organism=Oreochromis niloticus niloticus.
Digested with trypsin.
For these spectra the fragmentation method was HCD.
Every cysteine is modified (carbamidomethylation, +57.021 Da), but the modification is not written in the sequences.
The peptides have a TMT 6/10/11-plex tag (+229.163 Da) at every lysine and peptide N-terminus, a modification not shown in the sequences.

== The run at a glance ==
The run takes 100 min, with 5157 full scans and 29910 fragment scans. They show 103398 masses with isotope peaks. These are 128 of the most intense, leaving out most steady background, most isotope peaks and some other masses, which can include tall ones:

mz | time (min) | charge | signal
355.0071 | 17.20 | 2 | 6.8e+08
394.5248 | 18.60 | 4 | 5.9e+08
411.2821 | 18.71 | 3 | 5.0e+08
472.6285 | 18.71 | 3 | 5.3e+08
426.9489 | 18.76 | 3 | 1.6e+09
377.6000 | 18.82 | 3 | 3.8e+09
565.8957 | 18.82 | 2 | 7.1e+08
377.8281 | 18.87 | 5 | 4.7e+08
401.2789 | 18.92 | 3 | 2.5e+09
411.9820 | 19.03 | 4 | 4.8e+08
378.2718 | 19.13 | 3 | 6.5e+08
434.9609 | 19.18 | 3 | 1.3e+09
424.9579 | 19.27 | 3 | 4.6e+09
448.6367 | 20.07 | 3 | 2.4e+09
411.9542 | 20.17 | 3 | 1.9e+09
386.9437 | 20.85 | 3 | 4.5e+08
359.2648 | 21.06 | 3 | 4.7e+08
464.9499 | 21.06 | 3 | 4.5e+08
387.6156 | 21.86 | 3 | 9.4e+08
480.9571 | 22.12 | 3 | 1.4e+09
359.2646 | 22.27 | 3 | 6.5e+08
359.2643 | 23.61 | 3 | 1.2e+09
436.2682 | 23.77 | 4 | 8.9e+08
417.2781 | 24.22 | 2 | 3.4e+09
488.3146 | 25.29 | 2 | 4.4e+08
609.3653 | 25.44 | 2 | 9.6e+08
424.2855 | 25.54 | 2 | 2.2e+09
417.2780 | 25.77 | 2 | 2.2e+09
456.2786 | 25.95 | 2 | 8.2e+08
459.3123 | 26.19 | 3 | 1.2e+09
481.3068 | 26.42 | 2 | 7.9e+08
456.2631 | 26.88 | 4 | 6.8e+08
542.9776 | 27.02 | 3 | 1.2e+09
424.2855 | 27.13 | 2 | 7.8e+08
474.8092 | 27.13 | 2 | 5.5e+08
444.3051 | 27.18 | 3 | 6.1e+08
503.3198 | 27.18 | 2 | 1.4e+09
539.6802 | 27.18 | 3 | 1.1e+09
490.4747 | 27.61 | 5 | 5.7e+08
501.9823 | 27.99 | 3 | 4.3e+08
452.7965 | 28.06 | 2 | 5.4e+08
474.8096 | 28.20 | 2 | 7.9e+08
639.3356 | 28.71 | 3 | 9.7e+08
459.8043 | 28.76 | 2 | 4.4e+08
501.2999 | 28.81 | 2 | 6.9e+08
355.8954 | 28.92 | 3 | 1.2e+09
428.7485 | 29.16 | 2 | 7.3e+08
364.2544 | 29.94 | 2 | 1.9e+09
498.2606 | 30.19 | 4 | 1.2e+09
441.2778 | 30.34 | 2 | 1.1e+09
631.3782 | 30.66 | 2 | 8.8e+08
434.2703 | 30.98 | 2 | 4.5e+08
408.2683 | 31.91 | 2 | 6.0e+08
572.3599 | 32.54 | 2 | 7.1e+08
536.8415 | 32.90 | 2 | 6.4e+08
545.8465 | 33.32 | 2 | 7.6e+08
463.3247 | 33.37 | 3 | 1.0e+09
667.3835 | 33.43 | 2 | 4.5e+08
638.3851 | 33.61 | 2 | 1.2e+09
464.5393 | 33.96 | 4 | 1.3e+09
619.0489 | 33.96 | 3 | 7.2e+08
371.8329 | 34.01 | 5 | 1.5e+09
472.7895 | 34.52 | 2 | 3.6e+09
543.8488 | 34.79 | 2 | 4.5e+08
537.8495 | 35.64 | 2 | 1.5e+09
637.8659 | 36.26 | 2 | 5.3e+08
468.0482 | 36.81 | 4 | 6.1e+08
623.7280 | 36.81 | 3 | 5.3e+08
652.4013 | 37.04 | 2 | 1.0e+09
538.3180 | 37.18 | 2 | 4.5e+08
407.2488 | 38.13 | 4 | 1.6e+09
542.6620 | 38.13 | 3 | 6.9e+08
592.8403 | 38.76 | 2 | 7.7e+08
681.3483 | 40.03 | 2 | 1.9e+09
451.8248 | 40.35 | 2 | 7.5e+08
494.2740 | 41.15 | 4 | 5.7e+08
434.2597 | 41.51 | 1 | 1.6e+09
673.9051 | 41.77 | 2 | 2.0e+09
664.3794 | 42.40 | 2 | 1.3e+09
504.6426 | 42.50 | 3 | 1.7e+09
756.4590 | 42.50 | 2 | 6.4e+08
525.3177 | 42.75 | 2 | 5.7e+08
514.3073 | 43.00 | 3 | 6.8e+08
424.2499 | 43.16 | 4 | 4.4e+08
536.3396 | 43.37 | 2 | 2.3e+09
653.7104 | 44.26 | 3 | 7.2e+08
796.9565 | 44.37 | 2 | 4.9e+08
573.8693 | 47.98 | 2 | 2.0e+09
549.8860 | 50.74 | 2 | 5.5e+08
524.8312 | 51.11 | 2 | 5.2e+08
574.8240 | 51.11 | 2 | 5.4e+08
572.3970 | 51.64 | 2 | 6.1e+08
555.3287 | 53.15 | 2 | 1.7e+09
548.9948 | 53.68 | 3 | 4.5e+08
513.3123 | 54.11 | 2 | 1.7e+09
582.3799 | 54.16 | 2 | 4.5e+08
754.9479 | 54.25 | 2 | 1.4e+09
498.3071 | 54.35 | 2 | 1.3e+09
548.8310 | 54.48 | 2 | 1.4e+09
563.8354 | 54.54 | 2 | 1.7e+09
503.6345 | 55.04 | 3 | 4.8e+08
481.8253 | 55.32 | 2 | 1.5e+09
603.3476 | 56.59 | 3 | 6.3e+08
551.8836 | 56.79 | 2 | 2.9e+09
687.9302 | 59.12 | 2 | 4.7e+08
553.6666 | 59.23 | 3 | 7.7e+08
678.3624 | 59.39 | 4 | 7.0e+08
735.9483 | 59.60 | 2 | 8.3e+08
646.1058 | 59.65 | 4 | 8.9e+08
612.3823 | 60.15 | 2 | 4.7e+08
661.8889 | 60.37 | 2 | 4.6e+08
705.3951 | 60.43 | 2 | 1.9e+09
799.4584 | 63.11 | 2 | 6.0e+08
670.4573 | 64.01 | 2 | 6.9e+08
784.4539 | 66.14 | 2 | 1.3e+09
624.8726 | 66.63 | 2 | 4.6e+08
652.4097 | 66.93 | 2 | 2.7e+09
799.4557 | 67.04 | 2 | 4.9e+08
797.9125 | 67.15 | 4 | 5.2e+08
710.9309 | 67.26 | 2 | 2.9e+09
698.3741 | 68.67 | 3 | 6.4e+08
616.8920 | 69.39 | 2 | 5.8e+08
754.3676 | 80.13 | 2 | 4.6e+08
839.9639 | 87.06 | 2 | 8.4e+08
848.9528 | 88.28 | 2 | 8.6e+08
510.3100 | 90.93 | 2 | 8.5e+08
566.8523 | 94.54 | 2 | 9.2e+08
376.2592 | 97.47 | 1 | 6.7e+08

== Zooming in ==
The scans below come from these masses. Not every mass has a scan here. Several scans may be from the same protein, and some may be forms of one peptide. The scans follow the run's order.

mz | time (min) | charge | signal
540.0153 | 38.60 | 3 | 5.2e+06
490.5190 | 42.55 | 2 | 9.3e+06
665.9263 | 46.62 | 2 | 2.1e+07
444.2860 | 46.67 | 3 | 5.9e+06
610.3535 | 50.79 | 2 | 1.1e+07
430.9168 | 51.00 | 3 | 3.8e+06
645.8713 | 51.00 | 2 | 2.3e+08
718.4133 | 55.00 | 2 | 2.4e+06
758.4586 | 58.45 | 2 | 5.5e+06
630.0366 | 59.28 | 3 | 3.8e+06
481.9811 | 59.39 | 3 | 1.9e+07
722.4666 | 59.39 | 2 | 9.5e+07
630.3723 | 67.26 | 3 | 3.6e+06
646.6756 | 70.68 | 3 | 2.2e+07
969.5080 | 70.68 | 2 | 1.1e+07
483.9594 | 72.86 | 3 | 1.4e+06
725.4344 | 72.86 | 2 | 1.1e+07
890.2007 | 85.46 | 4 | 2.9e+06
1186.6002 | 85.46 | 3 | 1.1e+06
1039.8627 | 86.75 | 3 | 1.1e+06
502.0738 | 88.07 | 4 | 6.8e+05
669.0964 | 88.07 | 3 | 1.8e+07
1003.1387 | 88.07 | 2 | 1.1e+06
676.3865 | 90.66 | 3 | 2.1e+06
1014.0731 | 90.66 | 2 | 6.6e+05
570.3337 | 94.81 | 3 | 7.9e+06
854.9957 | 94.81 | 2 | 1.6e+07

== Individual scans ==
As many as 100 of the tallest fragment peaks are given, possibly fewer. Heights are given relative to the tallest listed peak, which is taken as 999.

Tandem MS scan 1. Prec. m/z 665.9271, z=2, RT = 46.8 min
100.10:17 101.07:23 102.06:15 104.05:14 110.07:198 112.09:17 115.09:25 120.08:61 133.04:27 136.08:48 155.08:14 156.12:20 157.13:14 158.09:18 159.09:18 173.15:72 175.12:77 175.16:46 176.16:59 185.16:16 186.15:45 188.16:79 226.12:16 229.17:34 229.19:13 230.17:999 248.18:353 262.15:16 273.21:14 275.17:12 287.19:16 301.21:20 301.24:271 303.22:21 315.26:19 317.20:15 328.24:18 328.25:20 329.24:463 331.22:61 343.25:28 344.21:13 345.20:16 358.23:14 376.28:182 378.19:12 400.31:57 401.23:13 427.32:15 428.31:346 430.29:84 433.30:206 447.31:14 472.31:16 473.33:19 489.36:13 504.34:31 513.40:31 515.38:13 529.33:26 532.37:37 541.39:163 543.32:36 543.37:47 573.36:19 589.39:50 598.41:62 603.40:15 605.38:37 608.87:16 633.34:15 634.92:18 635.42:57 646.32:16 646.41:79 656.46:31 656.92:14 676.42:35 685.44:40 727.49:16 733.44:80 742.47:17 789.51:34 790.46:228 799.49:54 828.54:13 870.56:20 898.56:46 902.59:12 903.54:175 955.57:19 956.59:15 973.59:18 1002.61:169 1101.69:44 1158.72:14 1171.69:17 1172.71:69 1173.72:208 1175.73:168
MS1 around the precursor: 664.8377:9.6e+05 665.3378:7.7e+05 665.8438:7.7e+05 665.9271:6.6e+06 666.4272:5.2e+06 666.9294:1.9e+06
ID: VVLGSGGVGK
How sure: 0.99
Interpreted peaks: 230.17 = tag ion, 301.24 = a1, 329.24 = b1, 376.28 = y1, 400.31 = a2, 428.31 = b2, 433.30 = y2, 513.40 = a3, 532.37 = y3, 541.39 = b3, 589.39 = y4, 598.41 = b4, 646.41 = y5, 656.92 = precursor-H2O^2, 685.44 = b5, 733.44 = y6, 742.47 = b6, 790.46 = y7, 799.49 = b7, 870.56 = a8, 898.56 = b8, 903.54 = y8, 955.57 = b9, 1002.61 = y9

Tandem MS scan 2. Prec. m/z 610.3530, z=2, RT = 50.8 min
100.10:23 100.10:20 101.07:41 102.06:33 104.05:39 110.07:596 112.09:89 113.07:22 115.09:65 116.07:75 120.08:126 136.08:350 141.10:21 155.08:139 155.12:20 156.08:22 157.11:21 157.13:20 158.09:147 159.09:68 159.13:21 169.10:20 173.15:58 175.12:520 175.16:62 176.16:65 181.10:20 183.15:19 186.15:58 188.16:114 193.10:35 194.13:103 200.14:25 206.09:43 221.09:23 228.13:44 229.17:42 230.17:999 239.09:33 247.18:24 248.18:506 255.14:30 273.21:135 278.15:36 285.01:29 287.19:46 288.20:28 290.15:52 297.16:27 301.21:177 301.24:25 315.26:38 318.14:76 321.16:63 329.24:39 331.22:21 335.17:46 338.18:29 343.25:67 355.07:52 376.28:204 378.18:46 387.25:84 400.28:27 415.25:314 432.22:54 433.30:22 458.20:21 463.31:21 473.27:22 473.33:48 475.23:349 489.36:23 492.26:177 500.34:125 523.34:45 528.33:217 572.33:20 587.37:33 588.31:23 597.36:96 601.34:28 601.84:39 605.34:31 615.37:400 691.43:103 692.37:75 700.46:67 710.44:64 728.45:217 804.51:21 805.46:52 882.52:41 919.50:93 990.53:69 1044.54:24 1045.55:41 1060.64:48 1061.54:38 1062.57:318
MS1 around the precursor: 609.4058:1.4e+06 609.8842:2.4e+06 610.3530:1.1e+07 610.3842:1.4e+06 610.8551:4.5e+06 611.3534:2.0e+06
ID: ANLSLPGYR
How sure: 0.99
Interpreted peaks: 112.09 = immonium R-NH3, 136.08 = immonium Y, 155.08 = int PG, 157.11 = y1-H2O, 158.09 = y1-NH3, 175.12 = y1, 193.10 = int GY-CO, 200.14 = int NL-CO, 221.09 = int GY, 228.13 = int NL, 230.17 = tag ion, 273.21 = a1, 301.21 = b1, 318.14 = int PGY, 321.16 = y2-NH3, 338.18 = y2, 378.18 = y3-NH3, 387.25 = a2, 415.25 = b2, 475.23 = y4-NH3, 492.26 = y4, 500.34 = a3, 528.33 = b3, 587.37 = a4, 588.31 = y5-NH3, 597.36 = b4-H2O, 601.34 = precursor-H2O^2, 601.84 = precursor-NH3^2, 605.34 = y5, 615.37 = b4, 692.37 = y6, 700.46 = a5, 710.44 = b5-H2O, 728.45 = b5, 805.46 = y7, 882.52 = b7, 919.50 = y8

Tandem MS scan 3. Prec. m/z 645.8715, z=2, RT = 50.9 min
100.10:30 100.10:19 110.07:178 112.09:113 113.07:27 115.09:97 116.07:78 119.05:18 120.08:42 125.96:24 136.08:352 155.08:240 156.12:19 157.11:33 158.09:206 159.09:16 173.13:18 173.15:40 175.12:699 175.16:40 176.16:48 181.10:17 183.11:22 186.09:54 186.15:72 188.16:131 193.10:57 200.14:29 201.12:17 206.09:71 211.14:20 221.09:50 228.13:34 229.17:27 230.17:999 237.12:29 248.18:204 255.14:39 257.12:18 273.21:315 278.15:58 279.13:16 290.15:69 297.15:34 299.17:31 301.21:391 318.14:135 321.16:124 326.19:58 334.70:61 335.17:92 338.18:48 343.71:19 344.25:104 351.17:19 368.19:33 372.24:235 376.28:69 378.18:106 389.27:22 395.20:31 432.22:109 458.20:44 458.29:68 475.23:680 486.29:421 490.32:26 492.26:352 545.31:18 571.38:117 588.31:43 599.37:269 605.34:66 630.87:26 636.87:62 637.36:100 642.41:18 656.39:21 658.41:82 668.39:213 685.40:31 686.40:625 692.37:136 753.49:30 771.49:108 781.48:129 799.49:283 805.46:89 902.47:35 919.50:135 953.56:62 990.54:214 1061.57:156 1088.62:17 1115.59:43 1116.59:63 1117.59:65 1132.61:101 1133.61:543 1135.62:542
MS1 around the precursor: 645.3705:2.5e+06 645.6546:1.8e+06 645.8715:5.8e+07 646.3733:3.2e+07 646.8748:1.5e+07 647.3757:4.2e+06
Compared with scan 2, the neutral mass is about 71.04 Da heavier. Recurring here: scan 2's b1, y1, y2, y4, y5, y6, y7 and y8. Shifted by that mass: scan 2's b2 to 486.29 (b3 here), b3 to 599.37 (b4 here), b4 to 686.40 (b5 here), b5 to 799.49 (b6 here), b7 to 953.56 (b8 here).
ID: AANLSLPGYR
How sure: 0.99
Interpreted peaks: 112.09 = immonium R-NH3, 136.08 = immonium Y, 155.08 = int PG, 157.11 = y1-H2O, 158.09 = y1-NH3, 173.13 = int LS-CO, 175.12 = y1, 183.11 = int LS-H2O, 186.09 = int AN, 193.10 = int GY-CO, 200.14 = int NL-CO, 201.12 = int LS, 211.14 = int LP, 221.09 = int GY, 228.13 = int NL, 230.17 = tag ion, 273.21 = a1, 299.17 = int ANL, 301.21 = b1, 318.14 = int PGY, 321.16 = y2-NH3, 338.18 = y2, 344.25 = a2, 372.24 = b2, 378.18 = y3-NH3, 395.20 = y3, 458.29 = a3, 475.23 = y4-NH3, 486.29 = b3, 492.26 = y4, 571.38 = a4, 588.31 = y5-NH3, 599.37 = b4, 605.34 = y5, 636.87 = precursor-H2O^2, 637.36 = precursor-NH3^2, 658.41 = a5, 668.39 = b5-H2O, 686.40 = b5, 692.37 = y6, 771.49 = a6, 781.48 = b6-H2O, 799.49 = b6, 805.46 = y7, 902.47 = y8-NH3, 919.50 = y8, 953.56 = b8, 990.54 = y9

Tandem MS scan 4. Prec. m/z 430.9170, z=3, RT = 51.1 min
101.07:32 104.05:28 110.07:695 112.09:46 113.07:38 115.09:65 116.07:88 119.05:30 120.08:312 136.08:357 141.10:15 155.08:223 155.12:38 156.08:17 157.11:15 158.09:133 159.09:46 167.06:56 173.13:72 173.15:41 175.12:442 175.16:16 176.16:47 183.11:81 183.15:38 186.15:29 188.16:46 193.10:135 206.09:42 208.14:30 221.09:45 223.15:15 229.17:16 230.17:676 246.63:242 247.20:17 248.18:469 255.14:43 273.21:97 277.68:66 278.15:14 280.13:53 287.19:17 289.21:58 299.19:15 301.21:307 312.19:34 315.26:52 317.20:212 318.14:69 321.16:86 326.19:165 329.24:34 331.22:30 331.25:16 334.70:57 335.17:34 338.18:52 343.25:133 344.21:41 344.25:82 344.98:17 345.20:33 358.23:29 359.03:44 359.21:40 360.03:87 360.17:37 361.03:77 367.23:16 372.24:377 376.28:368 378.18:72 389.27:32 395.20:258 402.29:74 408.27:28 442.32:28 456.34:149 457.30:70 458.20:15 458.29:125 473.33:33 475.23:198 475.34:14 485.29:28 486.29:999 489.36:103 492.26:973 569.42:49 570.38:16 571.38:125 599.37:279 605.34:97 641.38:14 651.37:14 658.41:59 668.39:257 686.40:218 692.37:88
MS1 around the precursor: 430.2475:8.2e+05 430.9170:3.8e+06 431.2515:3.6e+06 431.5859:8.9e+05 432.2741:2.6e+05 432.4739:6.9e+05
The same neutral mass as scan 3, in a different charge state and at about the same time. The peaks in common include scan 3's b4, b5, y1, y2, y3, y4, y5 and y6.
ID: AANLSLPGYR
How sure: 0.99
Interpreted peaks: 112.09 = immonium R-NH3, 136.08 = immonium Y, 155.08 = int PG, 157.11 = y1-H2O, 158.09 = y1-NH3, 175.12 = y1, 193.10 = int GY-CO, 221.09 = int GY, 230.17 = tag ion, 246.63 = y4^2, 273.21 = a1, 301.21 = b1, 318.14 = int PGY, 321.16 = y2-NH3, 338.18 = y2, 344.25 = a2, 372.24 = b2, 378.18 = y3-NH3, 395.20 = y3, 458.29 = a3, 475.23 = y4-NH3, 486.29 = b3, 492.26 = y4, 571.38 = a4, 599.37 = b4, 605.34 = y5, 658.41 = a5, 668.39 = b5-H2O, 686.40 = b5, 692.37 = y6

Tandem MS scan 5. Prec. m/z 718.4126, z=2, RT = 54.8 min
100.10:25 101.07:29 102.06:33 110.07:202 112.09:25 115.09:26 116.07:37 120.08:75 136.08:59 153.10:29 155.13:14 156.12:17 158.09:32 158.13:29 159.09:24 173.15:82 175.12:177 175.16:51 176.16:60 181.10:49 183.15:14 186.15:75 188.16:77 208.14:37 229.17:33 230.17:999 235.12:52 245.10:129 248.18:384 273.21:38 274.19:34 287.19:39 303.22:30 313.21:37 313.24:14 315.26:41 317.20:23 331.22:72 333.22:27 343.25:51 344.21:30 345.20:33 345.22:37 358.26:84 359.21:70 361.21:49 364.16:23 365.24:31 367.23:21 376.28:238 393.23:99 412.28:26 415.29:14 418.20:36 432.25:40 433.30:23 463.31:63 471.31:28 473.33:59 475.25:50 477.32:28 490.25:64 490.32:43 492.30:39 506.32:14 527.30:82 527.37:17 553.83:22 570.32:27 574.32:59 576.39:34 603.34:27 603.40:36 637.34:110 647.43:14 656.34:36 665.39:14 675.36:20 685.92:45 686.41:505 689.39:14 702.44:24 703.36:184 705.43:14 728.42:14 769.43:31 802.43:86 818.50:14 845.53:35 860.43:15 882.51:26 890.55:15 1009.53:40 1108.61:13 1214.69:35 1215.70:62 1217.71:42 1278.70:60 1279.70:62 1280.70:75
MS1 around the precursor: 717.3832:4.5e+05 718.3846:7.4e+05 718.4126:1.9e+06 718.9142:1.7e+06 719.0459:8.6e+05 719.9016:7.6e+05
ID: EMIQELSK
How sure: 0.85
Interpreted peaks: 101.07 = immonium Q, 102.06 = immonium E, 230.17 = tag ion, 331.22 = a1, 344.21 = y4-H2O^2, 358.26 = y1-H2O, 359.21 = b1, 376.28 = y1, 463.31 = y2, 490.25 = b2, 576.39 = y3, 603.34 = b3, 705.43 = y4, 860.43 = b5

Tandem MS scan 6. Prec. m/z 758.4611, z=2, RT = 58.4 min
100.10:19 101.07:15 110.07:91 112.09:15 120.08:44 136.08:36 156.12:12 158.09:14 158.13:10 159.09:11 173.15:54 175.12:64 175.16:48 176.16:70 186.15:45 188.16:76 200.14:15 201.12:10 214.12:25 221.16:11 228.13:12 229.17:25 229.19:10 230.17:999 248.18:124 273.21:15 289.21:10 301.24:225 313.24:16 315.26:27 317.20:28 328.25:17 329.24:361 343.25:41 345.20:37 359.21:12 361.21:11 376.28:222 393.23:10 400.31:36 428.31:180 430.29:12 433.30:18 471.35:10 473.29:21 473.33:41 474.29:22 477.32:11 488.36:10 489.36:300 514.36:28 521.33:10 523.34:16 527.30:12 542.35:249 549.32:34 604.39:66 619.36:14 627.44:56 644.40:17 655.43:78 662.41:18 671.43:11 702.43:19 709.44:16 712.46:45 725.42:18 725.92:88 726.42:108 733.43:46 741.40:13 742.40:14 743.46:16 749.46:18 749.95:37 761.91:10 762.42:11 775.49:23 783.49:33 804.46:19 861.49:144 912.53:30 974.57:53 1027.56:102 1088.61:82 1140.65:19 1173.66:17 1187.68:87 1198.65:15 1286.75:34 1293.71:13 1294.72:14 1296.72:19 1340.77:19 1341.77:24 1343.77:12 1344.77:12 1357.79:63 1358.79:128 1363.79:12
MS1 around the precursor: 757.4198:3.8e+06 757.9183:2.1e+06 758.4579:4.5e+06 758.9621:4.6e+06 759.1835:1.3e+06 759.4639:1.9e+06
ID: VVNIGAEDLK
How sure: 0.99
Interpreted peaks: 200.14 = int NI-CO, 214.12 = int VN, 228.13 = int NI, 230.17 = tag ion, 301.24 = a1, 329.24 = b1, 376.28 = y1, 400.31 = a2, 428.31 = b2, 471.35 = y2-H2O, 489.36 = y2, 514.36 = a3, 542.35 = b3, 604.39 = y3, 627.44 = a4, 655.43 = b4, 712.46 = b5, 733.43 = y4, 749.46 = precursor-H2O^2, 749.95 = precursor-NH3^2, 783.49 = b6, 804.46 = y5, 861.49 = y6, 912.53 = b7, 974.57 = y7, 1027.56 = b8, 1088.61 = y8, 1140.65 = b9, 1187.68 = y9

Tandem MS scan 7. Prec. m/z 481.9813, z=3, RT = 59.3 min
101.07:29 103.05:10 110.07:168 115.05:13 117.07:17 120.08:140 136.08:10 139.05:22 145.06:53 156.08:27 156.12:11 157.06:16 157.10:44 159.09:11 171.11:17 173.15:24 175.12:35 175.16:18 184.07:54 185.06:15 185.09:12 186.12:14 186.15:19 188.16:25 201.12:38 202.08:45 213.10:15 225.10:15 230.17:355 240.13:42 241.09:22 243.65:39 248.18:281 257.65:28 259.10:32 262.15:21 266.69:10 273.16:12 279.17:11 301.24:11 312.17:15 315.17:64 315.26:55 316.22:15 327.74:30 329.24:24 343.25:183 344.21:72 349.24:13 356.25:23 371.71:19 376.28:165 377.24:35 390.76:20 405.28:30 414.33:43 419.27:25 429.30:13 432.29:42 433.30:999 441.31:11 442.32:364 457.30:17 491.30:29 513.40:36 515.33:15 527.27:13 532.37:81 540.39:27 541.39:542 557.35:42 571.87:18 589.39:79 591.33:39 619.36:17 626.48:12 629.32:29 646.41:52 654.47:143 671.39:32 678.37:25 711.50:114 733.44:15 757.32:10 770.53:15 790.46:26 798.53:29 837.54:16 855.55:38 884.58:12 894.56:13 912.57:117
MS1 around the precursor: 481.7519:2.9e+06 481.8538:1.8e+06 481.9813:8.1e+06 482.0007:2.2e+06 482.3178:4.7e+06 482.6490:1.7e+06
Against scan 1, this peptide measures about 113.08 Da heavier. Recurring here: that scan's y1, y2, y3, y4, y5, y6 and y7. Moved by the same mass: scan 1's b1 to 442.32 (b2 here), b2 to 541.39 (b3 here), b3 to 654.47 (b4 here), b4 to 711.50 (b5 here), b5 to 798.53 (b6 here).
ID: LVVLGSGGVGK
How sure: 0.99
Interpreted peaks: 115.05 = int GG, 117.07 = int GS-CO, 145.06 = int GS, 157.10 = int GV, 171.11 = int LG, 184.07 = int GSG-H2O, 202.08 = int GSG, 230.17 = tag ion, 259.10 = int GSGG, 266.69 = y3^2, 315.17 = int LGSG, 315.26 = a1, 343.25 = b1, 376.28 = y1, 414.33 = a2, 433.30 = y2, 442.32 = b2, 513.40 = a3, 532.37 = y3, 541.39 = b3, 589.39 = y4, 626.48 = a4, 646.41 = y5, 654.47 = b4, 711.50 = b5, 733.44 = y6, 770.53 = a6, 790.46 = y7, 798.53 = b6, 837.54 = b7-H2O, 855.55 = b7, 884.58 = a8, 894.56 = b8-H2O, 912.57 = b8

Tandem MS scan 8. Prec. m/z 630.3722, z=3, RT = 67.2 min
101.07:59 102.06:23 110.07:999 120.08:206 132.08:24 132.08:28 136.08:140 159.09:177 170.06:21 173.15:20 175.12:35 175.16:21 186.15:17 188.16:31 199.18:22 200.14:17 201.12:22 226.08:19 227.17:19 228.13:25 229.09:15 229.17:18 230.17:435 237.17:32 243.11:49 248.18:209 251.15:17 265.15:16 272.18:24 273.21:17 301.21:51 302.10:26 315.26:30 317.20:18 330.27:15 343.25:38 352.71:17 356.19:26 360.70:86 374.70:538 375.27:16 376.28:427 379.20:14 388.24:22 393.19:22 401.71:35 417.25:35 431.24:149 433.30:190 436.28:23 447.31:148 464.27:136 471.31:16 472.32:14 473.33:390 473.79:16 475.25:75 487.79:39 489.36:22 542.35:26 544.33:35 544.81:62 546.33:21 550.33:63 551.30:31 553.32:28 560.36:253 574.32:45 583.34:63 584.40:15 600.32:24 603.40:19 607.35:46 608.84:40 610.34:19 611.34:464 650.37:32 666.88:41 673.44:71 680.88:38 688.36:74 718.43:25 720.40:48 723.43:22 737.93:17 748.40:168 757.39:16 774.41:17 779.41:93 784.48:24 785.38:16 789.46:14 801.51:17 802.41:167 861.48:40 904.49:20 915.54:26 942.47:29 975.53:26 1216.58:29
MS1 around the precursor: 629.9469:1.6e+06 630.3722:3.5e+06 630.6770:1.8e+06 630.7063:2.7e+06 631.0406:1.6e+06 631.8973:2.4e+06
ID: AYFHLLNQISPK
How sure: 0.99
Interpreted peaks: 101.07 = immonium Q, 110.07 = immonium H, 120.08 = immonium F, 136.08 = immonium Y, 199.18 = int LL-CO, 200.14 = int LN-CO, 201.12 = int IS, 227.17 = int LL, 228.13 = int LN, 230.17 = tag ion, 237.17 = y2^2, 243.11 = int NQ, 251.15 = int HL, 273.21 = a1, 301.21 = b1, 356.19 = int LNQ, 374.70 = b4^2, 376.28 = y1, 431.24 = b5^2, 436.28 = a2, 464.27 = b2, 473.33 = y2, 487.79 = b6^2, 542.35 = y3-H2O, 544.81 = b7^2, 560.36 = y3, 583.34 = a3, 600.32 = b8-NH3^2, 608.84 = b8^2, 611.34 = b3, 673.44 = y4, 720.40 = a4, 748.40 = b4, 784.48 = y5-NH3, 801.51 = y5, 861.48 = b5, 915.54 = y6

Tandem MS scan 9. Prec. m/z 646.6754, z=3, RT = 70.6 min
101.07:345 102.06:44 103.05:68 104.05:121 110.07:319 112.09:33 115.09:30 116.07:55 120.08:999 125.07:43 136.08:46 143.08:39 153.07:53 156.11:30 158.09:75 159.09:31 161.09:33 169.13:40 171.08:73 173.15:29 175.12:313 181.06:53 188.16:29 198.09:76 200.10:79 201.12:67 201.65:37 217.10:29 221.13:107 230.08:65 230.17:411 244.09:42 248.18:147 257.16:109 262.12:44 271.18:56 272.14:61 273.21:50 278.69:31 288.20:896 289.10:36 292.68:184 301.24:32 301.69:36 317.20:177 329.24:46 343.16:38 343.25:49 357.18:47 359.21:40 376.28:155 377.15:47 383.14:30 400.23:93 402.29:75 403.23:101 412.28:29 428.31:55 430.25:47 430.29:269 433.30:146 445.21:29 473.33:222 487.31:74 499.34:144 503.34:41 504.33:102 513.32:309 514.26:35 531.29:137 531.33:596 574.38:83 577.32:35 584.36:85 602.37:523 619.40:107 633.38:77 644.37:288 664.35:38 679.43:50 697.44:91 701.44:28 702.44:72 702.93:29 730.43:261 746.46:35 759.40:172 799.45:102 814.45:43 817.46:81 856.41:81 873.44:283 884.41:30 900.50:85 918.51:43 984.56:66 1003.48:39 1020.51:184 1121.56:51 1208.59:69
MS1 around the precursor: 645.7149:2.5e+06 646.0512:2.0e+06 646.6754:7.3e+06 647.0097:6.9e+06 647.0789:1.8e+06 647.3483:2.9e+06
ID: SITAQSTFNDLQDLR
How sure: 0.99
Interpreted peaks: 101.07 = immonium Q, 112.09 = immonium R-NH3, 120.08 = immonium F, 158.09 = y1-NH3, 175.12 = y1, 200.10 = int AQ, 230.08 = int ND, 230.17 = tag ion, 244.09 = int QD, 262.12 = int FN, 271.18 = y2-NH3, 288.20 = y2, 317.20 = b1, 343.16 = int NDL, 357.18 = int DLQ, 377.15 = int FND, 402.29 = a2, 403.23 = y3, 412.28 = b2-H2O, 430.29 = b2, 503.34 = a3, 513.32 = b3-H2O, 514.26 = y4-NH3, 531.29 = y4, 531.33 = b3, 574.38 = a4, 584.36 = b4-H2O, 602.37 = b4, 644.37 = y5, 702.44 = a5, 730.43 = b5, 759.40 = y6, 799.45 = b6-H2O, 817.46 = b6, 856.41 = y7-NH3, 873.44 = y7, 900.50 = b7-H2O, 918.51 = b7, 1003.48 = y8-NH3, 1020.51 = y8, 1121.56 = y9, 1208.59 = y10

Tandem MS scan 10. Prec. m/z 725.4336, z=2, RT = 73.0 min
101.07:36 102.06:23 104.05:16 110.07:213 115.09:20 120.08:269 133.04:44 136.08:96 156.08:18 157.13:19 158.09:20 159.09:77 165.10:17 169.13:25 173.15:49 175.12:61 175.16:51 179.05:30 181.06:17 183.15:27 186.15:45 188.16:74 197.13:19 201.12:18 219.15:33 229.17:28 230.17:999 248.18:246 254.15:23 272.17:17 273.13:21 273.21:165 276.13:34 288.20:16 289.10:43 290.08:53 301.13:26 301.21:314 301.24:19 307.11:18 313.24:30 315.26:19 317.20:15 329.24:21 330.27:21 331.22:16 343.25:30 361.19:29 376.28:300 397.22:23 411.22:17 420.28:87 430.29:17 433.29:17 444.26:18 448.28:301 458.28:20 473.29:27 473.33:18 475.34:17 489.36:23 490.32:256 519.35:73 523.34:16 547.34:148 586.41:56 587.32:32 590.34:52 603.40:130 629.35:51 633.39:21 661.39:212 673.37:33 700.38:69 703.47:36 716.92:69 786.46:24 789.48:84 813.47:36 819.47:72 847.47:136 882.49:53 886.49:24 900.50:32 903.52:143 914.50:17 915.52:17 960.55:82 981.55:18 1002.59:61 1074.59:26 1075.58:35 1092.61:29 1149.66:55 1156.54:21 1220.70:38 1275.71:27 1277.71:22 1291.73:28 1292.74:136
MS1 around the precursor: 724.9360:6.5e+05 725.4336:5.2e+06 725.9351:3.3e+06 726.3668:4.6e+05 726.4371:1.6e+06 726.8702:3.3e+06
ID: AFVNWINK
How sure: 0.99
Interpreted peaks: 120.08 = immonium F, 159.09 = immonium W, 230.17 = tag ion, 273.13 = int NW-CO, 273.21 = a1, 301.13 = int NW, 301.21 = b1, 361.19 = int FVN, 376.28 = y1, 420.28 = a2, 448.28 = b2, 473.29 = y2-NH3, 490.32 = y2, 519.35 = a3, 547.34 = b3, 603.40 = y3, 633.39 = a4, 661.39 = b4, 716.92 = precursor-NH3^2, 789.48 = y4, 819.47 = a5, 847.47 = b5, 886.49 = y5-NH3, 903.52 = y5, 960.55 = b6, 1002.59 = y6, 1074.59 = b7, 1149.66 = y7

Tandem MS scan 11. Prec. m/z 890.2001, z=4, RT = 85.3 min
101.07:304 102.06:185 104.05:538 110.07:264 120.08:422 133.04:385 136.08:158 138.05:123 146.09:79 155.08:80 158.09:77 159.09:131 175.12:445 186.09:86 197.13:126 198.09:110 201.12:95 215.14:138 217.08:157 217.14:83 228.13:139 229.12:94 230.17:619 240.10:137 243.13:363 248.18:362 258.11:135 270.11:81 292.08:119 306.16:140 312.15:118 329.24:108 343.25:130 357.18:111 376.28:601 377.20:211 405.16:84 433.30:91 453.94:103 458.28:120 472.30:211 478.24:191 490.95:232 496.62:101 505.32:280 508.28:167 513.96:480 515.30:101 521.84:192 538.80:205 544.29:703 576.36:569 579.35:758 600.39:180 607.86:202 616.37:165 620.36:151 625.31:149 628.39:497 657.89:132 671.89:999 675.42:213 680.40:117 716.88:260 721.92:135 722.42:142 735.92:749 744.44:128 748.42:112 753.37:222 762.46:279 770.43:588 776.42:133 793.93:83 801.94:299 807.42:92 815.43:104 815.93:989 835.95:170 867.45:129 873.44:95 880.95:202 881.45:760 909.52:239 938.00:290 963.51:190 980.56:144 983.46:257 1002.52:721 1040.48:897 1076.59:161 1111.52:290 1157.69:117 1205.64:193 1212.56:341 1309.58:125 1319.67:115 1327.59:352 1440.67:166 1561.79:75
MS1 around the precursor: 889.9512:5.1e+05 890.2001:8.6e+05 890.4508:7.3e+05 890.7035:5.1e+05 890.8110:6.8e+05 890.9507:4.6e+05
ID: KQVEVDGQQCMLEILDTAGTEQFTAMR isolated at M+1
How sure: 0.99
Interpreted peaks: 101.07 = immonium Q, 102.06 = immonium E, 104.05 = immonium M, 120.08 = immonium F, 133.04 = immonium C(cam), 158.09 = y1-NH3, 175.12 = y1, 186.09 = int GQ, 201.12 = int VE-CO, 215.14 = int LE-CO, 217.08 = int DT, 228.13 = int QV, 229.12 = int VE, 230.17 = tag ion, 240.10 = int EQ-H2O, 243.13 = int LE, 258.11 = int EQ, 292.08 = int CM, 306.16 = y2, 357.18 = int QVE, 377.20 = y3, 405.16 = int CML, 472.30 = b4^2, 478.24 = y4, 521.84 = b5^2, 579.35 = b6^2, 607.86 = b7^2, 625.31 = y5, 671.89 = b8^2, 735.92 = b9^2, 753.37 = y6, 807.42 = b10-NH3^2, 815.93 = b10^2, 881.45 = b11^2, 938.00 = b12^2, 983.46 = y8, 1002.52 = b13^2, 1040.48 = y9, 1111.52 = y10, 1157.69 = b6, 1212.56 = y11, 1309.58 = y12-H2O, 1327.59 = y12, 1440.67 = y13

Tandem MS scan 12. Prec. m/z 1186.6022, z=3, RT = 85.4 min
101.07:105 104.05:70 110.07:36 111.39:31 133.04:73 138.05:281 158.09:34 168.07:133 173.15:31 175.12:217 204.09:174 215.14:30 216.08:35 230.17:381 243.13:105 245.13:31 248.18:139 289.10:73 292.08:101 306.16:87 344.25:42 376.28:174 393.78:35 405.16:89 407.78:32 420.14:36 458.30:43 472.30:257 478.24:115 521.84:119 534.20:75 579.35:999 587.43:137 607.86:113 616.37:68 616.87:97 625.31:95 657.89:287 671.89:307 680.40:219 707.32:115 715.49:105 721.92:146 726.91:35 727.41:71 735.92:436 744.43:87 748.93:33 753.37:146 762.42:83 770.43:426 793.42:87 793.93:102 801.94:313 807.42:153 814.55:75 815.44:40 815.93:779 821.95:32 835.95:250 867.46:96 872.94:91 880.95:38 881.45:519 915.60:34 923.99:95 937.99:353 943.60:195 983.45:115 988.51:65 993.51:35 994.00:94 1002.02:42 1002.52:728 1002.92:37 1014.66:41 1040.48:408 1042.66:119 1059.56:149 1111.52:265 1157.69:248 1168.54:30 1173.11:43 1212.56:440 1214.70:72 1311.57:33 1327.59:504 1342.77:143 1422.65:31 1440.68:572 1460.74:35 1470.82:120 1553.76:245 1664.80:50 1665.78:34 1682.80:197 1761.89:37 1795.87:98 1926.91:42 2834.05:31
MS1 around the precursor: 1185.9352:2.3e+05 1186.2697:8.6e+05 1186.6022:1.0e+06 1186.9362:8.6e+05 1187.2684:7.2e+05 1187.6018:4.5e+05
ID: KQVEVDGQQCMLEILDTAGTEQFTAMR isolated at M+1
How sure: 0.99
Interpreted peaks: 101.07 = immonium Q, 104.05 = immonium M, 133.04 = immonium C(cam), 158.09 = y1-NH3, 175.12 = y1, 215.14 = int LE-CO, 230.17 = tag ion, 243.13 = int LE, 245.13 = int ML, 289.10 = int QC, 292.08 = int CM, 306.16 = y2, 405.16 = int CML, 407.78 = b3^2, 420.14 = int QCM, 472.30 = b4^2, 478.24 = y4, 521.84 = b5^2, 534.20 = int CMLE, 579.35 = b6^2, 587.43 = b1, 607.86 = b7^2, 625.31 = y5, 671.89 = b8^2, 715.49 = b2, 726.91 = b9-H2O^2, 727.41 = b9-NH3^2, 735.92 = b9^2, 753.37 = y6, 807.42 = b10-NH3^2, 814.55 = b3, 815.93 = b10^2, 872.94 = b11-NH3^2, 881.45 = b11^2, 915.60 = a4, 937.99 = b12^2, 943.60 = b4, 983.45 = y8, 993.51 = b13-H2O^2, 994.00 = b13-NH3^2, 1002.52 = b13^2, 1014.66 = a5, 1040.48 = y9, 1042.66 = b5, 1111.52 = y10, 1157.69 = b6, 1173.11 = b16^2, 1212.56 = y11, 1214.70 = b7, 1327.59 = y12, 1342.77 = b8, 1422.65 = y13-H2O, 1440.68 = y13, 1470.82 = b9, 1553.76 = y14, 1664.80 = y15-H2O, 1665.78 = y15-NH3, 1682.80 = y15, 1761.89 = b11, 1926.91 = y17

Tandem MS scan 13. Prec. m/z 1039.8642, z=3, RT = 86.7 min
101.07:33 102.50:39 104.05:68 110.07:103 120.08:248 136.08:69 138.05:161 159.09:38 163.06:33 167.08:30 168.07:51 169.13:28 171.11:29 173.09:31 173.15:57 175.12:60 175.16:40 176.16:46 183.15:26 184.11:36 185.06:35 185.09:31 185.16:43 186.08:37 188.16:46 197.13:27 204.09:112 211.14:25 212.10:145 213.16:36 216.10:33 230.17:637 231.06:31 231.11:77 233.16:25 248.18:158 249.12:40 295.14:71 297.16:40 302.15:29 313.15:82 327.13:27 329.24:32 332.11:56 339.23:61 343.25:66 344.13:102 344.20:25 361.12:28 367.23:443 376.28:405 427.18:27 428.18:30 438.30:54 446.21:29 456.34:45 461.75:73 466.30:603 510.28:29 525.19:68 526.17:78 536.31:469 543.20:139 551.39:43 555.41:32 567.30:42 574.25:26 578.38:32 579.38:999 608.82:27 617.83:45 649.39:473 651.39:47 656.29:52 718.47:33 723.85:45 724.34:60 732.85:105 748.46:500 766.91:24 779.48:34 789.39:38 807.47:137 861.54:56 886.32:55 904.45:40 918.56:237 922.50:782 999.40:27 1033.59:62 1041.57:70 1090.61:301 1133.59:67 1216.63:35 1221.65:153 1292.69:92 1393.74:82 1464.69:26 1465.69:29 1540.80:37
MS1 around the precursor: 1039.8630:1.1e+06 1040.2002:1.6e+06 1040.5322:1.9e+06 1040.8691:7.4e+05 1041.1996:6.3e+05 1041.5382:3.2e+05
ID: HVLPMDPNTN(deam)DLFTAMGDGIVLCK
How sure: 0.90
Interpreted peaks: 104.05 = immonium M, 110.07 = immonium H, 120.08 = immonium F, 171.11 = int GI, 173.09 = int TA, 183.15 = int LP-CO, 184.11 = int PN-CO, 185.16 = int VL-CO, 211.14 = int LP, 212.10 = int PN, 213.16 = int VL, 216.10 = int NT, 230.17 = tag ion, 231.06 = int N(deam)D, 231.11 = int FT-H2O, 249.12 = int FT, 295.14 = int PNT-H2O, 313.15 = int PNT, 327.13 = int DPN, 332.11 = int TN(deam)D, 339.23 = a1, 344.13 = int PMD, 361.12 = int MGDG, 367.23 = b1, 376.28 = y1, 428.18 = int DPNT, 438.30 = a2, 461.75 = b6^2, 466.30 = b2, 510.28 = b7^2, 536.31 = y2, 543.20 = int PNTN(deam)D, 551.39 = a3, 567.30 = b8^2, 579.38 = b3, 608.82 = b9-H2O^2, 617.83 = b9^2, 649.39 = y3, 656.29 = int PNTN(deam)DL, 723.85 = b11-H2O^2, 724.34 = b11-NH3^2, 732.85 = b11^2, 748.46 = y4, 779.48 = a5, 789.39 = b12^2, 807.47 = b5, 861.54 = y5, 904.45 = b14-H2O^2, 918.56 = y6, 922.50 = b6, 1033.59 = y7, 1090.61 = y8, 1133.59 = b8, 1216.63 = b9-H2O, 1221.65 = y9, 1292.69 = y10, 1393.74 = y11, 1464.69 = b11, 1465.69 = b11 M+1, 1540.80 = y12

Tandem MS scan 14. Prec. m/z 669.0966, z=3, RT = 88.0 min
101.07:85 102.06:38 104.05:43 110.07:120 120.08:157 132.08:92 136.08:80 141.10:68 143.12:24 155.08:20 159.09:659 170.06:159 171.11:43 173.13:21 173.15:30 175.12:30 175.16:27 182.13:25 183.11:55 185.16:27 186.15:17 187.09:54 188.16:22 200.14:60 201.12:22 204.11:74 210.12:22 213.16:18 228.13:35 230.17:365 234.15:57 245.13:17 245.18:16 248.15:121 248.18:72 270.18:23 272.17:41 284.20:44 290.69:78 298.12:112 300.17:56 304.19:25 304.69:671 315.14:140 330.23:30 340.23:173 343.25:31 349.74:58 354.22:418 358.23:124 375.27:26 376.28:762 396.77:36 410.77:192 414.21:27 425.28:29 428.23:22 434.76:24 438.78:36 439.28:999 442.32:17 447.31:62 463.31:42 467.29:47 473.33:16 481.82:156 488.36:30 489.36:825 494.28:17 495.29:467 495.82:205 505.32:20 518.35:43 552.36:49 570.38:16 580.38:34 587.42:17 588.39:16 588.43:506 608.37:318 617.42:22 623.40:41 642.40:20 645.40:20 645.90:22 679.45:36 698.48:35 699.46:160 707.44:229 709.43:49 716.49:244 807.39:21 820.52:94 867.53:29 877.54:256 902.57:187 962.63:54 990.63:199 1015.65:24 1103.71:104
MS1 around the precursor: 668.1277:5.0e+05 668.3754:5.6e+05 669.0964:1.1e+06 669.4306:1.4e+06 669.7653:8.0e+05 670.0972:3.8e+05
ID: QHLVLGLLWQVIK
How sure: 0.99
Interpreted peaks: 101.07 = immonium Q, 110.07 = immonium H, 143.12 = int LG-CO, 159.09 = immonium W, 171.11 = int LG, 185.16 = int LV-CO, 200.14 = int QV-CO, 213.16 = int LV, 228.13 = int QV, 230.17 = tag ion, 245.18 = y2^2, 248.15 = b2^2, 270.18 = int VLG, 272.17 = int LW-CO, 284.20 = int LGL, 300.17 = int LW, 304.69 = b3^2, 315.14 = int WQ, 330.23 = a1, 354.22 = b4^2, 358.23 = b1, 376.28 = y1, 410.77 = b5^2, 414.21 = int WQV, 428.23 = int LWQ, 439.28 = b6^2, 467.29 = a2, 489.36 = y2, 495.29 = b2, 495.82 = b7^2, 552.36 = b8^2, 580.38 = a3, 588.43 = y3, 608.37 = b3, 645.40 = b9^2, 645.90 = b9^2 M+1, 679.45 = a4, 698.48 = y4-H2O, 699.46 = y10^2, 707.44 = b4, 709.43 = b10^2, 716.49 = y4, 820.52 = b5, 877.54 = b6, 902.57 = y5, 962.63 = a7, 990.63 = b7, 1015.65 = y6, 1103.71 = b8

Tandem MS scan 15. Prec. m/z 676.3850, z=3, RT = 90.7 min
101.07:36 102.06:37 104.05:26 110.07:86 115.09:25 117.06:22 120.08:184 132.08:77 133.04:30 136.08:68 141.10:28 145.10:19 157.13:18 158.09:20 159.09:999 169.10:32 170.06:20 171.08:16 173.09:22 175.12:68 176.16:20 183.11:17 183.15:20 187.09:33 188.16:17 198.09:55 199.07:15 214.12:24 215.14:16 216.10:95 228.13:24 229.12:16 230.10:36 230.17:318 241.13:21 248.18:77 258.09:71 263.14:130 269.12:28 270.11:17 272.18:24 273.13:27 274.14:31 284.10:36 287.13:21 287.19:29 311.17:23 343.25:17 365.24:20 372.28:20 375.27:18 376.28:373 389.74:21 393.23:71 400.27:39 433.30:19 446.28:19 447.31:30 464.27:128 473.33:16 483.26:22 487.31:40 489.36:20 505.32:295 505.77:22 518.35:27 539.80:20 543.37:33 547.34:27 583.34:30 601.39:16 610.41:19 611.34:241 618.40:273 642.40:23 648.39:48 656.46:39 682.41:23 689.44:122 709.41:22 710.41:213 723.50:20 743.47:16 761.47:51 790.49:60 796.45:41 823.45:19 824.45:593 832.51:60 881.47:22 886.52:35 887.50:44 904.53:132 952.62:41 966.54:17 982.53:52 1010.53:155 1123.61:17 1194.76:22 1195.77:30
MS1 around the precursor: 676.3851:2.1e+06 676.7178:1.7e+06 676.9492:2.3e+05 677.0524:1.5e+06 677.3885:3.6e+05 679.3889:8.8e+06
ID: YAFVNWINTALEK
How sure: 0.99
Interpreted peaks: 102.06 = immonium E, 120.08 = immonium F, 136.08 = immonium Y, 145.10 = int TA-CO, 159.09 = immonium W, 173.09 = int TA, 198.09 = int NT-H2O, 214.12 = int VN, 216.10 = int NT, 228.13 = int IN, 230.17 = tag ion, 269.12 = int NTA-H2O, 287.13 = int NTA, 365.24 = a1, 376.28 = y1, 393.23 = b1, 464.27 = b2, 487.31 = y2-H2O, 505.32 = y2, 583.34 = a3, 611.34 = b3, 618.40 = y3, 682.41 = a4, 689.44 = y4, 710.41 = b4, 790.49 = y5, 796.45 = a5, 824.45 = b5, 886.52 = y6-H2O, 887.50 = y6-NH3, 904.53 = y6, 982.53 = a6, 1010.53 = b6, 1123.61 = b7

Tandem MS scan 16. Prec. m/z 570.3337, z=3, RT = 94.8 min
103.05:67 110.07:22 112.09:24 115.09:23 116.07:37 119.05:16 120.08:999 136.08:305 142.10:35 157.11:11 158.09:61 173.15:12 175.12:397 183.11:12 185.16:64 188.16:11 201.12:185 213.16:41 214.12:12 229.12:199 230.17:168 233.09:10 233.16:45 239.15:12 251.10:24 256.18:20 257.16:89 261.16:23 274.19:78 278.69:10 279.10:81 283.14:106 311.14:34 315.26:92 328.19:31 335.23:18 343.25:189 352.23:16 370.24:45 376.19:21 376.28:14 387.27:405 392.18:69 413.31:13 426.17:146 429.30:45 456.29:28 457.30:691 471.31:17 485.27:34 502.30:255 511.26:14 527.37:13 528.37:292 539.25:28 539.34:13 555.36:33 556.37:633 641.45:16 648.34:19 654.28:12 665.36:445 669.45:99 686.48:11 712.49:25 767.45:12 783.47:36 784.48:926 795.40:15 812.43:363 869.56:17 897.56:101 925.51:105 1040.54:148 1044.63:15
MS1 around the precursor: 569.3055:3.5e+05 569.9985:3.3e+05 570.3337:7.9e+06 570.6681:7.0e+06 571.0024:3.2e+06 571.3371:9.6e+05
ID: INVLDIFYDLVR
How sure: 0.99
Interpreted peaks: 112.09 = immonium R-NH3, 120.08 = immonium F, 136.08 = immonium Y, 157.11 = y1-H2O, 158.09 = y1-NH3, 175.12 = y1, 185.16 = int VL-CO, 201.12 = int LD-CO, 213.16 = int VL, 214.12 = int NV, 229.12 = int LD, 230.17 = tag ion, 233.16 = int IF-CO, 251.10 = int YD-CO, 256.18 = y2-H2O, 257.16 = y2-NH3, 261.16 = int IF, 274.19 = y2, 279.10 = int YD, 283.14 = int FY-CO, 311.14 = int FY, 315.26 = a1, 328.19 = int VLD, 343.25 = b1, 370.24 = y3-NH3, 376.19 = int DIF, 387.27 = y3, 392.18 = int YDL, 426.17 = int FYD, 429.30 = a2, 457.30 = b2, 485.27 = y4-NH3, 502.30 = y4, 528.37 = a3, 539.25 = int DIFY, 539.34 = b3-NH3, 556.37 = b3, 641.45 = a4, 648.34 = y5-NH3, 665.36 = y5, 669.45 = b4, 767.45 = b5-NH3, 784.48 = b5, 795.40 = y6-NH3, 812.43 = y6, 869.56 = a6, 897.56 = b6, 925.51 = y7, 1040.54 = y8, 1044.63 = b7

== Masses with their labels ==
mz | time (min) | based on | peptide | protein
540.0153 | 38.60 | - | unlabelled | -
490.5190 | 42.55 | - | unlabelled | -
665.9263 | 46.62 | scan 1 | VVLGSGGVGK | Ras-related protein Rap-1b (I3K031)
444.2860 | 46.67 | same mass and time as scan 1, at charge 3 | VVLGSGGVGK | Ras-related protein Rap-1b (I3K031)
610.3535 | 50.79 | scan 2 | ANLSLPGYR | LCP1
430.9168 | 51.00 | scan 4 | AANLSLPGYR | LCP1
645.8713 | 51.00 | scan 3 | AANLSLPGYR | LCP1
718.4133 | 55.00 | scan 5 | EMIQELSK | LCP1
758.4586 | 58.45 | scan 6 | VVNIGAEDLK | LCP1
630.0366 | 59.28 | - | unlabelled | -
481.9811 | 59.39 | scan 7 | LVVLGSGGVGK | Ras-related protein Rap-1b (I3K031)
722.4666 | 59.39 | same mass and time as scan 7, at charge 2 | LVVLGSGGVGK | Ras-related protein Rap-1b (I3K031)
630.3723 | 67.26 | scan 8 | AYFHLLNQISPK | a variant or close relative of LCP1
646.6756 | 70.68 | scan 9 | SITAQSTFNDLQDLR | Ras-related protein Rap-1b (I3K031)
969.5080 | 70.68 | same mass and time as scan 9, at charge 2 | SITAQSTFNDLQDLR | Ras-related protein Rap-1b (I3K031)
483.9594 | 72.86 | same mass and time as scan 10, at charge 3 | AFVNWINK | LCP1
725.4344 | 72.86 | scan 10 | AFVNWINK | LCP1
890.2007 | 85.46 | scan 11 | KQVEVDGQQCMLEILDTAGTEQFTAMR isolated at M+1 | Ras-related protein Rap-1b (I3K031)
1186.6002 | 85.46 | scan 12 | KQVEVDGQQCMLEILDTAGTEQFTAMR isolated at M+1 | Ras-related protein Rap-1b (I3K031)
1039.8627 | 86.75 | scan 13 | HVLPMDPNTN(deam)DLFTAMGDGIVLCK | LCP1
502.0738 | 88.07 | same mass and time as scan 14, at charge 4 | QHLVLGLLWQVIK | LCP1
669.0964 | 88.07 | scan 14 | QHLVLGLLWQVIK | LCP1
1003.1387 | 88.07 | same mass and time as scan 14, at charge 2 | QHLVLGLLWQVIK | LCP1
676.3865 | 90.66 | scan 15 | YAFVNWINTALEK | a variant or close relative of LCP1
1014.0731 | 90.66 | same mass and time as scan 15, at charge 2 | YAFVNWINTALEK | a variant or close relative of LCP1
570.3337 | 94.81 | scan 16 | INVLDIFYDLVR | Ras-related protein Rap-1b (I3K031)
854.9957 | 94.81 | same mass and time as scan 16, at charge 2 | INVLDIFYDLVR | Ras-related protein Rap-1b (I3K031)

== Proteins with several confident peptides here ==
- Scans 1, 7, 9, 11, 12 and 16: 5 peptides of Ras-related protein Rap-1b (LOC100692376, I3K031). These scans cover residues 6-16, 42-68, 83-97 and 152-163 of its 185 residues.
- Scans 2, 3, 4, 5, 6, 8, 10, 13, 14 and 15: 9 peptides of Lymphocyte cytosolic protein 1 (L-plastin) (LCP1, A0A669DPK6) or of its close relatives.